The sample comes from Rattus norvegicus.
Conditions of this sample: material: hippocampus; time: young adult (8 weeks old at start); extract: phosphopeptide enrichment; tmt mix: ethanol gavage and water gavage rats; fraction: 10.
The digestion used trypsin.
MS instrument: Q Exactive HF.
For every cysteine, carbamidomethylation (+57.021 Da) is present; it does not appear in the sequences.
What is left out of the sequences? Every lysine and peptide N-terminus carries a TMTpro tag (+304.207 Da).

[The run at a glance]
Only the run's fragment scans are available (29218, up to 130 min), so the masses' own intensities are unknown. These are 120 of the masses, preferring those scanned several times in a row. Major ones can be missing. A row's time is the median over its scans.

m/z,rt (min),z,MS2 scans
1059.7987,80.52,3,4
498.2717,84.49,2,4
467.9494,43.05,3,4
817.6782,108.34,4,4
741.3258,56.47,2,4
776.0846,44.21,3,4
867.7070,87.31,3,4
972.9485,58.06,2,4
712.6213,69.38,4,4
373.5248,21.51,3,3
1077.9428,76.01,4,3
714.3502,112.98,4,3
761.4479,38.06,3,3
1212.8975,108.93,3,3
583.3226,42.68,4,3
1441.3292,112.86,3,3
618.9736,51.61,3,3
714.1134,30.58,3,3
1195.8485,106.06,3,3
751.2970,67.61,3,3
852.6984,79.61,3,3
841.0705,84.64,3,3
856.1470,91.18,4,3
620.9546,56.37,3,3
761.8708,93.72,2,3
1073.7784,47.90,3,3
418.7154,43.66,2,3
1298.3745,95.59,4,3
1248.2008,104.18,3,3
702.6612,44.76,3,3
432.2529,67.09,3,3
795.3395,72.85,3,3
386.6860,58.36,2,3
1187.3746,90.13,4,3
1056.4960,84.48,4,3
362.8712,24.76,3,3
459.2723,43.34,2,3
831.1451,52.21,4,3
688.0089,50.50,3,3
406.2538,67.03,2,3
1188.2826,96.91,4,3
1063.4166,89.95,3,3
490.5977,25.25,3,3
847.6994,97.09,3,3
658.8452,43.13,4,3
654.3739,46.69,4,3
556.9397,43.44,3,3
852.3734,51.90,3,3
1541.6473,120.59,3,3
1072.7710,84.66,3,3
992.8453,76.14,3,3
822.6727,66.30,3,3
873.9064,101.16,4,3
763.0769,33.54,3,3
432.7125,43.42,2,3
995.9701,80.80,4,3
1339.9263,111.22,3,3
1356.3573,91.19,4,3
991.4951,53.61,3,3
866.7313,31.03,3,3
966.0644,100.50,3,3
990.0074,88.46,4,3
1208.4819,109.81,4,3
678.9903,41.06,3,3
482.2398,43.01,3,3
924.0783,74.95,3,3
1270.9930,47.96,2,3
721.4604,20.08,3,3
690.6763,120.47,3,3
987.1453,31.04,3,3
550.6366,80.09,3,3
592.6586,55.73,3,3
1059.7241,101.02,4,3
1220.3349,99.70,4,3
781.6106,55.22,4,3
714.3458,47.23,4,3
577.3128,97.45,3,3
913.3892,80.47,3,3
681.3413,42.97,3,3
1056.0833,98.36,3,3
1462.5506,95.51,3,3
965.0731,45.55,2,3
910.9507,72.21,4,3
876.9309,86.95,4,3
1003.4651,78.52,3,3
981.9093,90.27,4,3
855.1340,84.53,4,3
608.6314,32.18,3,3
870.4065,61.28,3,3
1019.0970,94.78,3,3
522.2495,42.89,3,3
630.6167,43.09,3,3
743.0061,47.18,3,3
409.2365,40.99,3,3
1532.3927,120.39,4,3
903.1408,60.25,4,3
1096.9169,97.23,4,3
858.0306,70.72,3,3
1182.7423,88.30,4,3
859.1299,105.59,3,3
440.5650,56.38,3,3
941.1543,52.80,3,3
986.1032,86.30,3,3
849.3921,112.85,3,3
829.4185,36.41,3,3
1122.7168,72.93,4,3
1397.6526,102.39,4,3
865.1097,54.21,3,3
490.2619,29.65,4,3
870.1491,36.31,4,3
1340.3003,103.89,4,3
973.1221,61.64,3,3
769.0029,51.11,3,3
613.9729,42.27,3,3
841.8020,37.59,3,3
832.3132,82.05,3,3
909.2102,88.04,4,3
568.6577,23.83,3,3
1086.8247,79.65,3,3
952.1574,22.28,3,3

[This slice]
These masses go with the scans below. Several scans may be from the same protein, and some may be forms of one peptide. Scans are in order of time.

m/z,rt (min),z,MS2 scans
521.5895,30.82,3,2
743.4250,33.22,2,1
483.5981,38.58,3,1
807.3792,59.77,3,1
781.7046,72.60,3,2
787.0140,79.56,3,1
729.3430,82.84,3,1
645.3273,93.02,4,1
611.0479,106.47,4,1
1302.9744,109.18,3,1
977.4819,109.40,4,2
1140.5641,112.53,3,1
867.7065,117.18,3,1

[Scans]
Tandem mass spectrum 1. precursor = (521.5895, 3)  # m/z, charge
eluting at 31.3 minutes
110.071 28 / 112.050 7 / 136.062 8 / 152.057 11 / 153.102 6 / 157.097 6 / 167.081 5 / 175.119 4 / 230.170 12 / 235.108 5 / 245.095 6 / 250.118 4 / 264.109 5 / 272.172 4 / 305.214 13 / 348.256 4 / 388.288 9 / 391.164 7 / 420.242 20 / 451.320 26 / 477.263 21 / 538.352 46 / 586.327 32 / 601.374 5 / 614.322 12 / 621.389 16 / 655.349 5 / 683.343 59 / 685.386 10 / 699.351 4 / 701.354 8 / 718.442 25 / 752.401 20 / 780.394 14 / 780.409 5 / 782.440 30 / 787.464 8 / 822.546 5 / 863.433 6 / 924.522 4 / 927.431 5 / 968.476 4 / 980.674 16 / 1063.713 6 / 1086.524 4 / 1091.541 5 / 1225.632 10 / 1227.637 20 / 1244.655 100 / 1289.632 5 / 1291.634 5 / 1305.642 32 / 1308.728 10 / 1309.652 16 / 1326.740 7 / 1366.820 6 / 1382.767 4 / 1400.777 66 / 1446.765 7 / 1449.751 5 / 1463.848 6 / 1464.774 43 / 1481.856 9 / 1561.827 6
Proposed sequence: DGHS(ph)PM(ox)SK
Confidence: confident, 99%
Competing matches: none
From: Microtubule-associated protein 1A (Map1a, P34926)
Annotation: 451.320 y1; 538.352 y2; 685.386 y3; 782.440 y4; 420.242 b1; 477.263 b2; 614.322 b3; 391.164 b4 2+; 621.389 y3-CH4SO; 718.442 y4-CH4SO; 683.343 b4-H3PO4; 780.394 b5-H3PO4; 927.431 b6-H3PO4; 586.327 a3; 110.071 immonium H; 305.214 cleaved tag

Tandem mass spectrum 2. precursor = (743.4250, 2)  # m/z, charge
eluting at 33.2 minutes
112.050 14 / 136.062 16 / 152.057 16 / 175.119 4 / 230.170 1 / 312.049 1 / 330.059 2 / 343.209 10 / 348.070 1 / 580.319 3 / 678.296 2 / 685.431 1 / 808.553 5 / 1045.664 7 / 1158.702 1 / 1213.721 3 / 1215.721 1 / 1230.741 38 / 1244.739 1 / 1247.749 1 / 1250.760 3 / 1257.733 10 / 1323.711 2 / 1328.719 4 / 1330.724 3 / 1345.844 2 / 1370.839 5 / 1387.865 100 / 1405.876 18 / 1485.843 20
Proposed sequence: AKPAS(ph)PAR
Confidence: probable, 90%
Competing matches: none
From: Microtubule-associated protein 1A (Map1a, P34926)
Annotation: 175.119 y1; 343.209 y3; 678.296 y6; 808.553 b2; 580.319 y6-H3PO4; 1045.664 b5-H3PO4; 1485.843 p

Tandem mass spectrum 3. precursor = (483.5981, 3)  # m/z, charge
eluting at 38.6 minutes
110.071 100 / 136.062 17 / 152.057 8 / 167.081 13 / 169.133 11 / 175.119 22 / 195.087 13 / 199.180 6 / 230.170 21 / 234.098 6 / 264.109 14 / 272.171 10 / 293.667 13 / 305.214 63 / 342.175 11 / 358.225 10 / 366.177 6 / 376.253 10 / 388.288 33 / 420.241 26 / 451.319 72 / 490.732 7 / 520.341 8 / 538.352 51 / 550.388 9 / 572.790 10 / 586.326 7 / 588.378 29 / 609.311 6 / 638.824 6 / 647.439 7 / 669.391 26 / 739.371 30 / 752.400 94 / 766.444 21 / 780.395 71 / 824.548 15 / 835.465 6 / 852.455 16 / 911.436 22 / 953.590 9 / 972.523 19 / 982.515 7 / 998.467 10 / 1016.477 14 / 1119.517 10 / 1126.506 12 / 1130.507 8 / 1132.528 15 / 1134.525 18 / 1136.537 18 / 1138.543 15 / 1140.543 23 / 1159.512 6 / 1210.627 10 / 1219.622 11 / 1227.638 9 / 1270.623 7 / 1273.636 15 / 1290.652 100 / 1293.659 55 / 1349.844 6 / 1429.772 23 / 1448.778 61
Relative to scan 1, this peptide measures about 113.97 Da lighter. Shared peaks include scan 1's b1, y1 and y2.
Proposed sequence: DGHS(-h2o)PMSK
Confidence: probable, 90%
Competing matches: none
From: Microtubule-associated protein 1A (Map1a, P34926)
Annotation: 451.319 y1; 538.352 y2; 669.391 y3; 766.444 y4; 835.465 y5; 972.523 y6; 420.241 b1; 342.175 b4 2+; 780.395 b5; 911.436 b6; 998.467 b7; 520.341 y2-H2O; 490.732 b7-H2O 2+; 586.326 a3; 752.400 a5; 1448.778 p; 264.109 internal-GHS(-h2o); 110.071 immonium H; 305.214 cleaved tag

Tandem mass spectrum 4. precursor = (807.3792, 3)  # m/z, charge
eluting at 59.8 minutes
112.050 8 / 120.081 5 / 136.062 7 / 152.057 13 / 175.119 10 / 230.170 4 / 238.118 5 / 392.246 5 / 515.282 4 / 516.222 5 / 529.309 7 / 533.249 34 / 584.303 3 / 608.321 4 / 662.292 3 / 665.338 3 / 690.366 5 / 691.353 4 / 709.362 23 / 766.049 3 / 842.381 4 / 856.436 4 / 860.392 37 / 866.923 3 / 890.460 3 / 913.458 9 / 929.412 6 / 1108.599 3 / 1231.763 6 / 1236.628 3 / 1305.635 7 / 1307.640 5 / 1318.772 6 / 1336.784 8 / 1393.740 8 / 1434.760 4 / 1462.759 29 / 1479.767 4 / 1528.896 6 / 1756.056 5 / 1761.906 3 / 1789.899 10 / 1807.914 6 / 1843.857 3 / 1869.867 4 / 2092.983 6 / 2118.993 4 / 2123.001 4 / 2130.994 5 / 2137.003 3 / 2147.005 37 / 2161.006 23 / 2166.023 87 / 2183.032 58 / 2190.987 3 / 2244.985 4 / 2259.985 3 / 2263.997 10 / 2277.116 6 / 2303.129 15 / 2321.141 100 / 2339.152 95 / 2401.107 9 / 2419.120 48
Proposed sequence: SSETFGPAGVRS(ph)PTEPTCR
Confidence: confident, 99%
Competing matches: none
From: Bridge-like lipid transfer protein family member 1 (Bltp1, F1LVK0)
Annotation: 175.119 y1; 533.249 y4; 662.292 y5; 860.392 y7; 392.246 b1; 608.321 b3; 709.362 b4; 856.436 b5; 913.458 b6; 1393.740 b11; 516.222 y4-NH3; 842.381 y7-H2O; 929.412 y8-H3PO4; 691.353 b4-H2O; 1462.759 b12-H3PO4; 1789.899 b15-H3PO4; 1869.867 b15-H2O; 120.081 immonium F

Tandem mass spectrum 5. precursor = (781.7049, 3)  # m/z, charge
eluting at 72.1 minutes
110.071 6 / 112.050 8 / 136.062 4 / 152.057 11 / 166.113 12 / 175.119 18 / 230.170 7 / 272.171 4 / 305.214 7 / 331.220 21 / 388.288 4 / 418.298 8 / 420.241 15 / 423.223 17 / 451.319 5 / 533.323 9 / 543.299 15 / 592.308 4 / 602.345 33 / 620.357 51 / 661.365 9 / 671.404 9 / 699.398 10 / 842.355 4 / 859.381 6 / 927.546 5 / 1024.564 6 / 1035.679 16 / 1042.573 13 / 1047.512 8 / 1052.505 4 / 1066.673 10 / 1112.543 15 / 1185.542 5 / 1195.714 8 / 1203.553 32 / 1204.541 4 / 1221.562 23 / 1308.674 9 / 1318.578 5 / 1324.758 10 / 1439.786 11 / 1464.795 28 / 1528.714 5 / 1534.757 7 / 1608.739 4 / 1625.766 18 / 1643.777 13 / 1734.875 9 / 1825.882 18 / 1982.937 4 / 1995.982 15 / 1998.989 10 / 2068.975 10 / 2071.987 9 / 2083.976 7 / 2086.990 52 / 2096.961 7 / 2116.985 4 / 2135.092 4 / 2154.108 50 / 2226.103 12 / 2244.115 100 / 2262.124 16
Proposed sequence: DLSPPLN(deam)GSTVS(ph)CSPDRR
Confidence: probable, 90%
Competing matches: none
From: Microtubule-associated protein 1A (Map1a, P34926)
Annotation: 175.119 y1; 331.220 y2; 166.113 y2 2+; 543.299 y4; 420.241 b1; 533.323 b2; 620.357 b3; 927.546 b6; 1042.573 b7; 859.381 y7-H3PO4; 1203.553 y11-H3PO4; 1318.578 y12-H3PO4; 1528.714 y14-H3PO4; 1625.766 y15-H3PO4; 1825.882 y17-H3PO4; 602.345 b3-H2O; 699.398 b4-H2O; 1024.564 b7-H2O; 423.223 internal-PPLN(deam); 305.214 cleaved tag

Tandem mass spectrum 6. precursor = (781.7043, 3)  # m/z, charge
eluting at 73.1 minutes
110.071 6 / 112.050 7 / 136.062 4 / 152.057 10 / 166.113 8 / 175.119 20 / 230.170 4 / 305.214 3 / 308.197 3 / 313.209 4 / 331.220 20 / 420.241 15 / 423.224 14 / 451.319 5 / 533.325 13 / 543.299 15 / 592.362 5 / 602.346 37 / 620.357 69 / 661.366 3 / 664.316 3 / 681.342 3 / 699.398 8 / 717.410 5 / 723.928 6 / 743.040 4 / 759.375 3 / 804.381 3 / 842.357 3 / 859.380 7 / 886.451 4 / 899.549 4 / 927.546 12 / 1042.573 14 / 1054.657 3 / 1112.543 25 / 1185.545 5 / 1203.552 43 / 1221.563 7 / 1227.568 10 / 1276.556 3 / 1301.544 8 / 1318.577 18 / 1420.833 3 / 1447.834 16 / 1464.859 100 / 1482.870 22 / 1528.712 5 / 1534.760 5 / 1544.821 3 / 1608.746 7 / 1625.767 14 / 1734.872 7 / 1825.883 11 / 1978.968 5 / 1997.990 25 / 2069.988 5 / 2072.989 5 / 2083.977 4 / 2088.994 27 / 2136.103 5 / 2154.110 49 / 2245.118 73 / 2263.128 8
Same precursor as scan 5. A modification may sit on another residue here, which would move the fragments between the two sites. Recurring here: scan 5's b2, b3, b6, b7, y1, y2, y2 2+ and y4.
Proposed sequence: DLSPPLN(deam)GS(ph)TVSCSPDRR
Confidence: probable, 90%
Competing matches: none
From: Microtubule-associated protein 1A (Map1a, P34926)
Annotation: 175.119 y1; 331.220 y2; 166.113 y2 2+; 543.299 y4; 420.241 b1; 533.325 b2; 620.357 b3; 717.410 b4; 927.546 b6; 1042.573 b7; 313.209 y2-H2O; 859.380 y7-H2O; 1203.552 y11-H3PO4; 1318.577 y12-H3PO4; 1528.712 y14-H3PO4; 1625.767 y15-H3PO4; 1825.883 y17-H3PO4; 602.346 b3-H2O; 699.398 b4-H2O; 592.362 a3; 899.549 a6; 308.197 internal-PPL; 423.224 internal-PPLN(deam); 305.214 cleaved tag

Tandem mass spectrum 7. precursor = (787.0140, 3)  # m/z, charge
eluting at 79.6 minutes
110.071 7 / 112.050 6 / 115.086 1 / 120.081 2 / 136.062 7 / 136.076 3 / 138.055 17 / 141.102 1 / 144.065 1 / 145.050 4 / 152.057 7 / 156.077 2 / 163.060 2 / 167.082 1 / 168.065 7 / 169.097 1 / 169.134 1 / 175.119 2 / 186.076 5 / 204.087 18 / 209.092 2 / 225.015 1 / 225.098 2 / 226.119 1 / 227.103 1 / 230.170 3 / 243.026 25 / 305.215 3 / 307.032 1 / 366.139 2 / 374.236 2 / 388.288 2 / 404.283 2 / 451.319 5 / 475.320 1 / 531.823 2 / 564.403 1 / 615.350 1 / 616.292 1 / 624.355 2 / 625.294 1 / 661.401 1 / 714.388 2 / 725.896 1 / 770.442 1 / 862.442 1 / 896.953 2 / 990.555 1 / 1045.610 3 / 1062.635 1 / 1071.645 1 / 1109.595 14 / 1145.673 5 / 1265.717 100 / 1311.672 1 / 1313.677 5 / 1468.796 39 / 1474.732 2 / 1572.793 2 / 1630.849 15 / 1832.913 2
Proposed sequence: not identified

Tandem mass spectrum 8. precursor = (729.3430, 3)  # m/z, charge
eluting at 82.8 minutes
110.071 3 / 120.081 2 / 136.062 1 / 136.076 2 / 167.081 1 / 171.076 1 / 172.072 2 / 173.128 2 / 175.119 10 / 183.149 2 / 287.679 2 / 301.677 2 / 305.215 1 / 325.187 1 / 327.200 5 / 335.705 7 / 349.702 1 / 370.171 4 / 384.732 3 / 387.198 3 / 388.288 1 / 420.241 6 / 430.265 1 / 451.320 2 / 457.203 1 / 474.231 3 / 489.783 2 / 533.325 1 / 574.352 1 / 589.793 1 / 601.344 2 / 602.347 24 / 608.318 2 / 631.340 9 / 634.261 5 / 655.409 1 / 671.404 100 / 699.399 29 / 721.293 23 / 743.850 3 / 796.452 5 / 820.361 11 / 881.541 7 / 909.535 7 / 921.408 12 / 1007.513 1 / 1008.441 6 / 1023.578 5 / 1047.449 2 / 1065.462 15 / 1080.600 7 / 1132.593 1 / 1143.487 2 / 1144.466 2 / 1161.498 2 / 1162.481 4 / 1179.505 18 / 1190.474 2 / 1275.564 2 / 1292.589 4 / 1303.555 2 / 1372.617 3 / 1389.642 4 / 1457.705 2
Against scan 6, this peptide measures about 157.08 Da lighter. Recurring here: scan 6's b1, b2 and y1.
Proposed sequence: DLS(ph)PPLNGSTVSCSPDR
Confidence: confident, 99%
Competing matches: none
From: Microtubule-associated protein 1A (Map1a, P34926)
Annotation: 175.119 y1; 387.198 y3; 474.231 y4; 634.261 y5; 721.293 y6; 820.361 y7; 921.408 y8; 1008.441 y9; 1065.462 y10; 1179.505 y11; 1292.589 y12; 1389.642 y13; 743.850 y14 2+; 420.241 b1; 533.325 b2; 1007.513 b6; 370.171 y3-NH3; 457.203 y4-NH3; 1047.449 y10-H2O; 1161.498 y11-H2O; 1162.481 y11-NH3; 1275.564 y12-NH3; 1372.617 y13-NH3; 602.347 b3-H3PO4; 699.399 b4-H3PO4; 796.452 b5-H3PO4; 909.535 b6-H3PO4; 1023.578 b7-H3PO4; 1080.600 b8-H3PO4; 172.072 internal-NG; 325.187 internal-PLN; 305.215 cleaved tag

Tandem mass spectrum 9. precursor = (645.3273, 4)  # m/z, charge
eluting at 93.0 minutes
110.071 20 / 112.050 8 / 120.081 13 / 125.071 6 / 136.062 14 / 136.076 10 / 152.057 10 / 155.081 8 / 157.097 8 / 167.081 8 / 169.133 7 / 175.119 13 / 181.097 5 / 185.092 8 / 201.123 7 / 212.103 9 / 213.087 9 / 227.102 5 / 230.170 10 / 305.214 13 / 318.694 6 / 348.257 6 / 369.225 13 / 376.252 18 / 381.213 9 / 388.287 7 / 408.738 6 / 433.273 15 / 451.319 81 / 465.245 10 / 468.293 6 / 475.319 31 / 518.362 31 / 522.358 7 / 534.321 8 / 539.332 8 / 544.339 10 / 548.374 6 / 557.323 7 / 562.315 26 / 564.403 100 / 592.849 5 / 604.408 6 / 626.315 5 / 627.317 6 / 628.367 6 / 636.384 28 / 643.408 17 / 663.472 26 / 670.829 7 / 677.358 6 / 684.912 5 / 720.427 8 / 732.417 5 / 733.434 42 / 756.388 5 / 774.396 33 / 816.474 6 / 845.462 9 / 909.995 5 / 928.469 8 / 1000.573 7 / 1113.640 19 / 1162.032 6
Proposed sequence: QEPDPGPNVEPSIT(ph)PPAVPPR
Confidence: probable, 95%
Competing matches: none
From: Microtubule-associated protein 1A (Map1a, P34926)
Annotation: 175.119 y1; 369.225 y3; 468.293 y4; 539.332 y5; 636.384 y6; 318.694 y6 2+; 733.434 y7; 670.829 y12 2+; 433.273 b1; 562.315 b2; 774.396 b4; 928.469 b6; 816.474 y8-H3PO4; 408.738 y8-H3PO4 2+; 1113.640 y11-H3PO4; 557.323 y11-H3PO4 2+; 756.388 b4-H2O; 534.321 a2; 465.245 internal-PGPNV; 305.214 cleaved tag

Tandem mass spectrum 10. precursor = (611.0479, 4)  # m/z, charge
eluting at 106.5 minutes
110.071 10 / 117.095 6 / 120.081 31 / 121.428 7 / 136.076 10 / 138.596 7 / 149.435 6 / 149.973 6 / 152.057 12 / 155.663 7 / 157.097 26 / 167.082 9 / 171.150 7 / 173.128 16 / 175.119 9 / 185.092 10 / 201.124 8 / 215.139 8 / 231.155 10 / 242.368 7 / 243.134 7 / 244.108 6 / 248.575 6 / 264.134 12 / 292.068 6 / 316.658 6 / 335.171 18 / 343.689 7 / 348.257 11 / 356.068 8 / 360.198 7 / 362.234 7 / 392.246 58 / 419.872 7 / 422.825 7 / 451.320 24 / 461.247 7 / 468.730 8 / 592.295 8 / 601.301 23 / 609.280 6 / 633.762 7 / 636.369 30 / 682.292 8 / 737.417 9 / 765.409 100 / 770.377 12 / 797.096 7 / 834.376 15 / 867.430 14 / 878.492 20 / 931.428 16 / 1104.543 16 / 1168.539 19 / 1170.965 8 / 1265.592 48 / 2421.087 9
Proposed sequence: SPFEIISPPAS(ph)PPEM(ox)TGQR
Confidence: confident, 98%
Competing matches: none
From: Microtubule-associated protein 1A (Map1a, P34926)
Annotation: 175.119 y1; 360.198 y3; 461.247 y4; 834.376 y7; 931.428 y8; 633.762 y11 2+; 682.292 y12 2+; 392.246 b1; 636.369 b3; 765.409 b4; 878.492 b5; 770.377 y7-CH4SO; 867.430 y8-CH4SO; 1168.539 y11-H3PO4; 1265.592 y12-H3PO4; 737.417 a4; 157.097 internal-SP-CO; 167.082 internal-SP-H2O; 173.128 internal-IS-CO; 185.092 internal-SP; 201.124 internal-IS; 215.139 internal-EI-CO; 243.134 internal-EI; 120.081 immonium F

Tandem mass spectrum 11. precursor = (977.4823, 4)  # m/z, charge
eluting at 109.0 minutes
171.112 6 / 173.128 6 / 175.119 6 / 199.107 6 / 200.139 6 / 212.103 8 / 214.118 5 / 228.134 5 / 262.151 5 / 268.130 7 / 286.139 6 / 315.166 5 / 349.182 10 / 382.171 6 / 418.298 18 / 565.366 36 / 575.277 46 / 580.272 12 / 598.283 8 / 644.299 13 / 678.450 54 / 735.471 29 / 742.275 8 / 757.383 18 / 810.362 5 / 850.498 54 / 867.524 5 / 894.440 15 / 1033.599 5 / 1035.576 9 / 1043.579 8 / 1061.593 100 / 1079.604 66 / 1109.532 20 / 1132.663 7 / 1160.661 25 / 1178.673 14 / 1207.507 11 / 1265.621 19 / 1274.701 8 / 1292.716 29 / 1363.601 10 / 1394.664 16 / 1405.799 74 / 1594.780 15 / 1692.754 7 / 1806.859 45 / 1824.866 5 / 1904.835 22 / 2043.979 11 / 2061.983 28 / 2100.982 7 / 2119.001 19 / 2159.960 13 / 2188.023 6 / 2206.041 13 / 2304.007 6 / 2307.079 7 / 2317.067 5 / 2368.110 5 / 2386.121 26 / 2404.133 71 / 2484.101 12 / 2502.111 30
Proposed sequence: LFLGDQTVNLPTSGPGTPDSIEGVSQHLS(ph)PESSR
Confidence: confident, 99%
Competing matches: none
From: Bridge-like lipid transfer protein family member 1 (Bltp1, F1LVK0)
Annotation: 175.119 y1; 262.151 y2; 349.182 y3; 575.277 y5; 742.275 y6; 1207.507 y10; 1363.601 y12; 1692.754 y15; 1904.835 y17; 2159.960 y20; 2304.007 y22; 2502.111 y24; 418.298 b1; 565.366 b2; 678.450 b3; 735.471 b4; 850.498 b5; 1079.604 b7; 1178.673 b8; 1292.716 b9; 1405.799 b10; 644.299 y6-H3PO4; 757.383 y7-H3PO4; 894.440 y8-H3PO4; 1109.532 y10-H3PO4; 1265.621 y12-H3PO4; 1394.664 y13-H3PO4; 1594.780 y15-H3PO4; 1806.859 y17-H3PO4; 2061.983 y20-H3PO4; 2119.001 y21-H3PO4; 2206.041 y22-H3PO4; 2307.079 y23-H3PO4; 2404.133 y24-H3PO4; 2484.101 y24-H2O; 1061.593 b7-H2O; 1160.661 b8-H2O; 1274.701 b9-H2O; 171.112 internal-LG; 199.107 internal-PT; 200.139 internal-NL-CO; 212.103 internal-GPG; 214.118 internal-VN; 228.134 internal-NL; 286.139 internal-LGD; 315.166 internal-TVN

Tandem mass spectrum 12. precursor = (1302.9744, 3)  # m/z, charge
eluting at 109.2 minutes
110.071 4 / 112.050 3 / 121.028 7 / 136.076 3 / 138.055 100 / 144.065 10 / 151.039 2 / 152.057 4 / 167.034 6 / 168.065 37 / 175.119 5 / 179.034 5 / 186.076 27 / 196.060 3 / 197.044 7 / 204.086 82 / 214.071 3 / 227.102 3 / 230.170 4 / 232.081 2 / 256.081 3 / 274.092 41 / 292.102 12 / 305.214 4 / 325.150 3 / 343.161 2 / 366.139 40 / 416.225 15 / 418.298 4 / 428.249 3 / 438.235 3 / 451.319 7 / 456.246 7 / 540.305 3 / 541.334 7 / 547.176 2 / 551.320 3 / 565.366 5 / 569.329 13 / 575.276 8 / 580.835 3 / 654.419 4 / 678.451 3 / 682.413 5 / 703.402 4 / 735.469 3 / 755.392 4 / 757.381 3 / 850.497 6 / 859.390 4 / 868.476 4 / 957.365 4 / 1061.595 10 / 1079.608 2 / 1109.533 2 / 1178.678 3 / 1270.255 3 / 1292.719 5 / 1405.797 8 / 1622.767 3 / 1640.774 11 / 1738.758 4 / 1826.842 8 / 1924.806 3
Same neutral mass as scan 11, in a different charge state and at about the same time. Recurring here: that scan's b4, b5, b7, b8, b9, b10, y1 and y5.
Proposed sequence: LFLGDQTVNLPTSGPGTPDSIEGVSQHLS(ph)PESSR
Confidence: probable, 85%
Competing matches: none
From: Bridge-like lipid transfer protein family member 1 (Bltp1, F1LVK0)
Annotation: 175.119 y1; 575.276 y5; 418.298 b1; 565.366 b2; 678.451 b3; 735.469 b4; 850.497 b5; 1079.608 b7; 1178.678 b8; 1292.719 b9; 1405.797 b10; 757.381 y7-H3PO4; 1109.533 y10-H3PO4; 1061.595 b7-H2O; 110.071 immonium H; 305.214 cleaved tag

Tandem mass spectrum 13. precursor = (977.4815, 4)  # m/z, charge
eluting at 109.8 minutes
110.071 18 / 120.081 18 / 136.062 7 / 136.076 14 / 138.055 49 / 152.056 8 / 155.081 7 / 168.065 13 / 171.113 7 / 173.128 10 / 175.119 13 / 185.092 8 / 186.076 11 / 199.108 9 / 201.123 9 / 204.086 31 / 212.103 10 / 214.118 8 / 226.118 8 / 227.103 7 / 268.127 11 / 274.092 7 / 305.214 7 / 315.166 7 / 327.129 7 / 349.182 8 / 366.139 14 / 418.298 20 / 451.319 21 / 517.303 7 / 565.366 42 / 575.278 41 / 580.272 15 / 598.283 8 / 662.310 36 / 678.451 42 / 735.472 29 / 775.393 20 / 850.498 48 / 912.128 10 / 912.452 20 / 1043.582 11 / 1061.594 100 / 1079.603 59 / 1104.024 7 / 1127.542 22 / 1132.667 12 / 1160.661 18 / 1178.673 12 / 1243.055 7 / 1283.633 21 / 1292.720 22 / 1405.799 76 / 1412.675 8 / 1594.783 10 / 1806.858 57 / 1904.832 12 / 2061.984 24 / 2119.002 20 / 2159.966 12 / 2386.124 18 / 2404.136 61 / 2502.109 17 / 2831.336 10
The same precursor as scan 11. A modification may sit on another residue here, which would move the fragments between the two sites. Shared peaks include that scan's b9, b10, y1, y3, y5, y17, y20 and y24.
Proposed sequence: LFLGDQTVNLPTSGPGTPDS(ph)IEGVSQHLSPESSR
Confidence: confident, 98%
Competing matches: none
From: Bridge-like lipid transfer protein family member 1 (Bltp1, F1LVK0)
Annotation: 175.119 y1; 349.182 y3; 575.278 y5; 662.310 y6; 775.393 y7; 912.452 y8; 1127.542 y10; 1283.633 y12; 1412.675 y13; 1904.832 y17; 2159.966 y20; 2502.109 y24; 418.298 b1; 565.366 b2; 678.451 b3; 735.472 b4; 850.498 b5; 1079.603 b7; 1178.673 b8; 1292.720 b9; 1405.799 b10; 1594.783 y15-H3PO4; 1806.858 y17-H3PO4; 2061.984 y20-H3PO4; 2119.002 y21-H3PO4; 2404.136 y24-H3PO4; 1243.055 y24-NH3 2+; 1061.594 b7-H2O; 1160.661 b8-H2O; 155.081 internal-GP; 171.113 internal-LG; 173.128 internal-TV-CO; 185.092 internal-SP; 199.108 internal-PT; 201.123 internal-TV; 212.103 internal-GPG; 214.118 internal-VN; 227.103 internal-PE; 315.166 internal-TVN; 110.071 immonium H; 120.081 immonium F; 305.214 cleaved tag

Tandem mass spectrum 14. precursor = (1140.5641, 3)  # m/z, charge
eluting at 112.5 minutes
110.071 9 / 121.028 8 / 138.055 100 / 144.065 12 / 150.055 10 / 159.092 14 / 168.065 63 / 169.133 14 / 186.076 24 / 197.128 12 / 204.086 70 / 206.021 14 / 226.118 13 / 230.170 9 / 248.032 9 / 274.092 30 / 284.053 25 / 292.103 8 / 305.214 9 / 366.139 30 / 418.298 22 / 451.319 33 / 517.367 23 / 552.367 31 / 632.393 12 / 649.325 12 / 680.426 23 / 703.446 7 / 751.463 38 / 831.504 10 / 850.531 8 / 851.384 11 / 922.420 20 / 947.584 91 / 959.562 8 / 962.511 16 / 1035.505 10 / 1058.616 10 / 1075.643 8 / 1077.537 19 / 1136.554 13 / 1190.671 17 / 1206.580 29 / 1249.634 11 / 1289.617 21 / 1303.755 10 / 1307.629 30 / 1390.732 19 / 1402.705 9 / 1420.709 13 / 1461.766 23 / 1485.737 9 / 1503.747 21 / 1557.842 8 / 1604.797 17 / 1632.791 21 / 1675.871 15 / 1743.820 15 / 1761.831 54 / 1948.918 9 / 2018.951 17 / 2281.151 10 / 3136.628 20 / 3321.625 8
Proposed sequence: IVDNTDDETLT(ph)EEWALDQPVAQTK
Confidence: confident, 98%
Competing matches: none
From: Bridge-like lipid transfer protein family member 1 (Bltp1, F1LVK0)
Annotation: 451.319 y1; 552.367 y2; 680.426 y3; 751.463 y4; 850.531 y5; 947.584 y6; 1075.643 y7; 1190.671 y8; 1303.755 y9; 418.298 b1; 517.367 b2; 632.393 b3; 962.511 b6; 1077.537 b7; 1206.580 b8; 1307.629 b9; 1420.709 b10; 1058.616 y7-NH3; 1289.617 b9-H2O; 1402.705 b10-H2O; 1503.747 b11-H3PO4; 1632.791 b12-H3PO4; 1761.831 b13-H3PO4; 2018.951 b15-H3PO4; 169.133 internal-PV-CO; 197.128 internal-PV; 226.118 internal-QP; 159.092 immonium W; 305.214 cleaved tag

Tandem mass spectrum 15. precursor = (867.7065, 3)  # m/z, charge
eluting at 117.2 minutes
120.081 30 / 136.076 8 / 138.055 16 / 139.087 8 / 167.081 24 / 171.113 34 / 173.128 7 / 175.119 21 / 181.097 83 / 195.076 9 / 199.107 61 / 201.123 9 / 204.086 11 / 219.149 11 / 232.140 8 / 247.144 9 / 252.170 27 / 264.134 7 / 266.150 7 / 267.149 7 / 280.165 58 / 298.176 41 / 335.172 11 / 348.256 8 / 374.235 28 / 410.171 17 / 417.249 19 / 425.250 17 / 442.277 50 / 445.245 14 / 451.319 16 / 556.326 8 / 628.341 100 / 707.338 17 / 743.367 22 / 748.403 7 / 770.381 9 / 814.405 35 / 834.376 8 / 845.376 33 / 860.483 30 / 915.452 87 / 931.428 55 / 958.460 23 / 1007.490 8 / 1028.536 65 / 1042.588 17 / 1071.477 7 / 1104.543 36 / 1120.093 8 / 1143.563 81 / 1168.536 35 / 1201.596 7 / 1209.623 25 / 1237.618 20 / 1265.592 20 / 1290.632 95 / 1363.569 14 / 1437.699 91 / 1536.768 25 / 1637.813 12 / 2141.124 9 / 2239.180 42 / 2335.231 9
Against scan 10, this peptide measures about 159.94 Da heavier. The peaks in common include that scan's y1, y7 and y8.
Proposed sequence: S(ph)PFEIIS(ph)PPAS(ph)PPEM(ox)TGQR
Confidence: probable, 85%
Competing matches: none
From: Microtubule-associated protein 1A (Map1a, P34926)
Annotation: 175.119 y1; 834.376 y7; 931.428 y8; 1363.569 y12; 845.376 b4; 958.460 b5; 770.381 y7-CH4SO; 1071.477 y10-H3PO4; 1168.536 y11-H3PO4; 1265.592 y12-H3PO4; 860.483 b5-H3PO4; 1237.618 b8-H3PO4; 120.081 immonium F

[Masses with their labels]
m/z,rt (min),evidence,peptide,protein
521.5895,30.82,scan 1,DGHS(ph)PM(ox)SK,Map1a
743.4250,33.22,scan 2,AKPAS(ph)PAR,Map1a
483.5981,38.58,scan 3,DGHS(-h2o)PMSK,Map1a
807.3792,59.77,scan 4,SSETFGPAGVRS(ph)PTEPTCR,Bltp1
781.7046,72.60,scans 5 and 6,DLSPPLN(deam)GSTVS(ph)CSPDRR,Map1a
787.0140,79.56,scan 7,unlabelled,-
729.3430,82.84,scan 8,DLS(ph)PPLNGSTVSCSPDR,Map1a
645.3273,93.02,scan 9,QEPDPGPNVEPSIT(ph)PPAVPPR,Map1a
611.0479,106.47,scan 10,SPFEIISPPAS(ph)PPEM(ox)TGQR,Map1a
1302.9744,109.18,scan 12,LFLGDQTVNLPTSGPGTPDSIEGVSQHLS(ph)PESSR,Bltp1
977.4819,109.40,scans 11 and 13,LFLGDQTVNLPTSGPGTPDSIEGVSQHLS(ph)PESSR,Bltp1
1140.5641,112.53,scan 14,IVDNTDDETLT(ph)EEWALDQPVAQTK,Bltp1
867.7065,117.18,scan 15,S(ph)PFEIIS(ph)PPAS(ph)PPEM(ox)TGQR,Map1a

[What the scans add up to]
- Scans 1, 2, 3, 5, 6, 8, 9, 10 and 15: 6 peptides of Microtubule-associated protein 1A (Map1a, P34926). These scans cover residues 1757-1775, 2013-2033, 2041-2058, 2584-2591 and 2632-2639 of its 2774 residues.
- Scans 4, 11, 12, 13 and 14: 3 peptides of Bridge-like lipid transfer protein family member 1 (Bltp1, F1LVK0). These scans cover residues 1591-1614, 2726-2744 and 4316-4349 of its 5042 residues.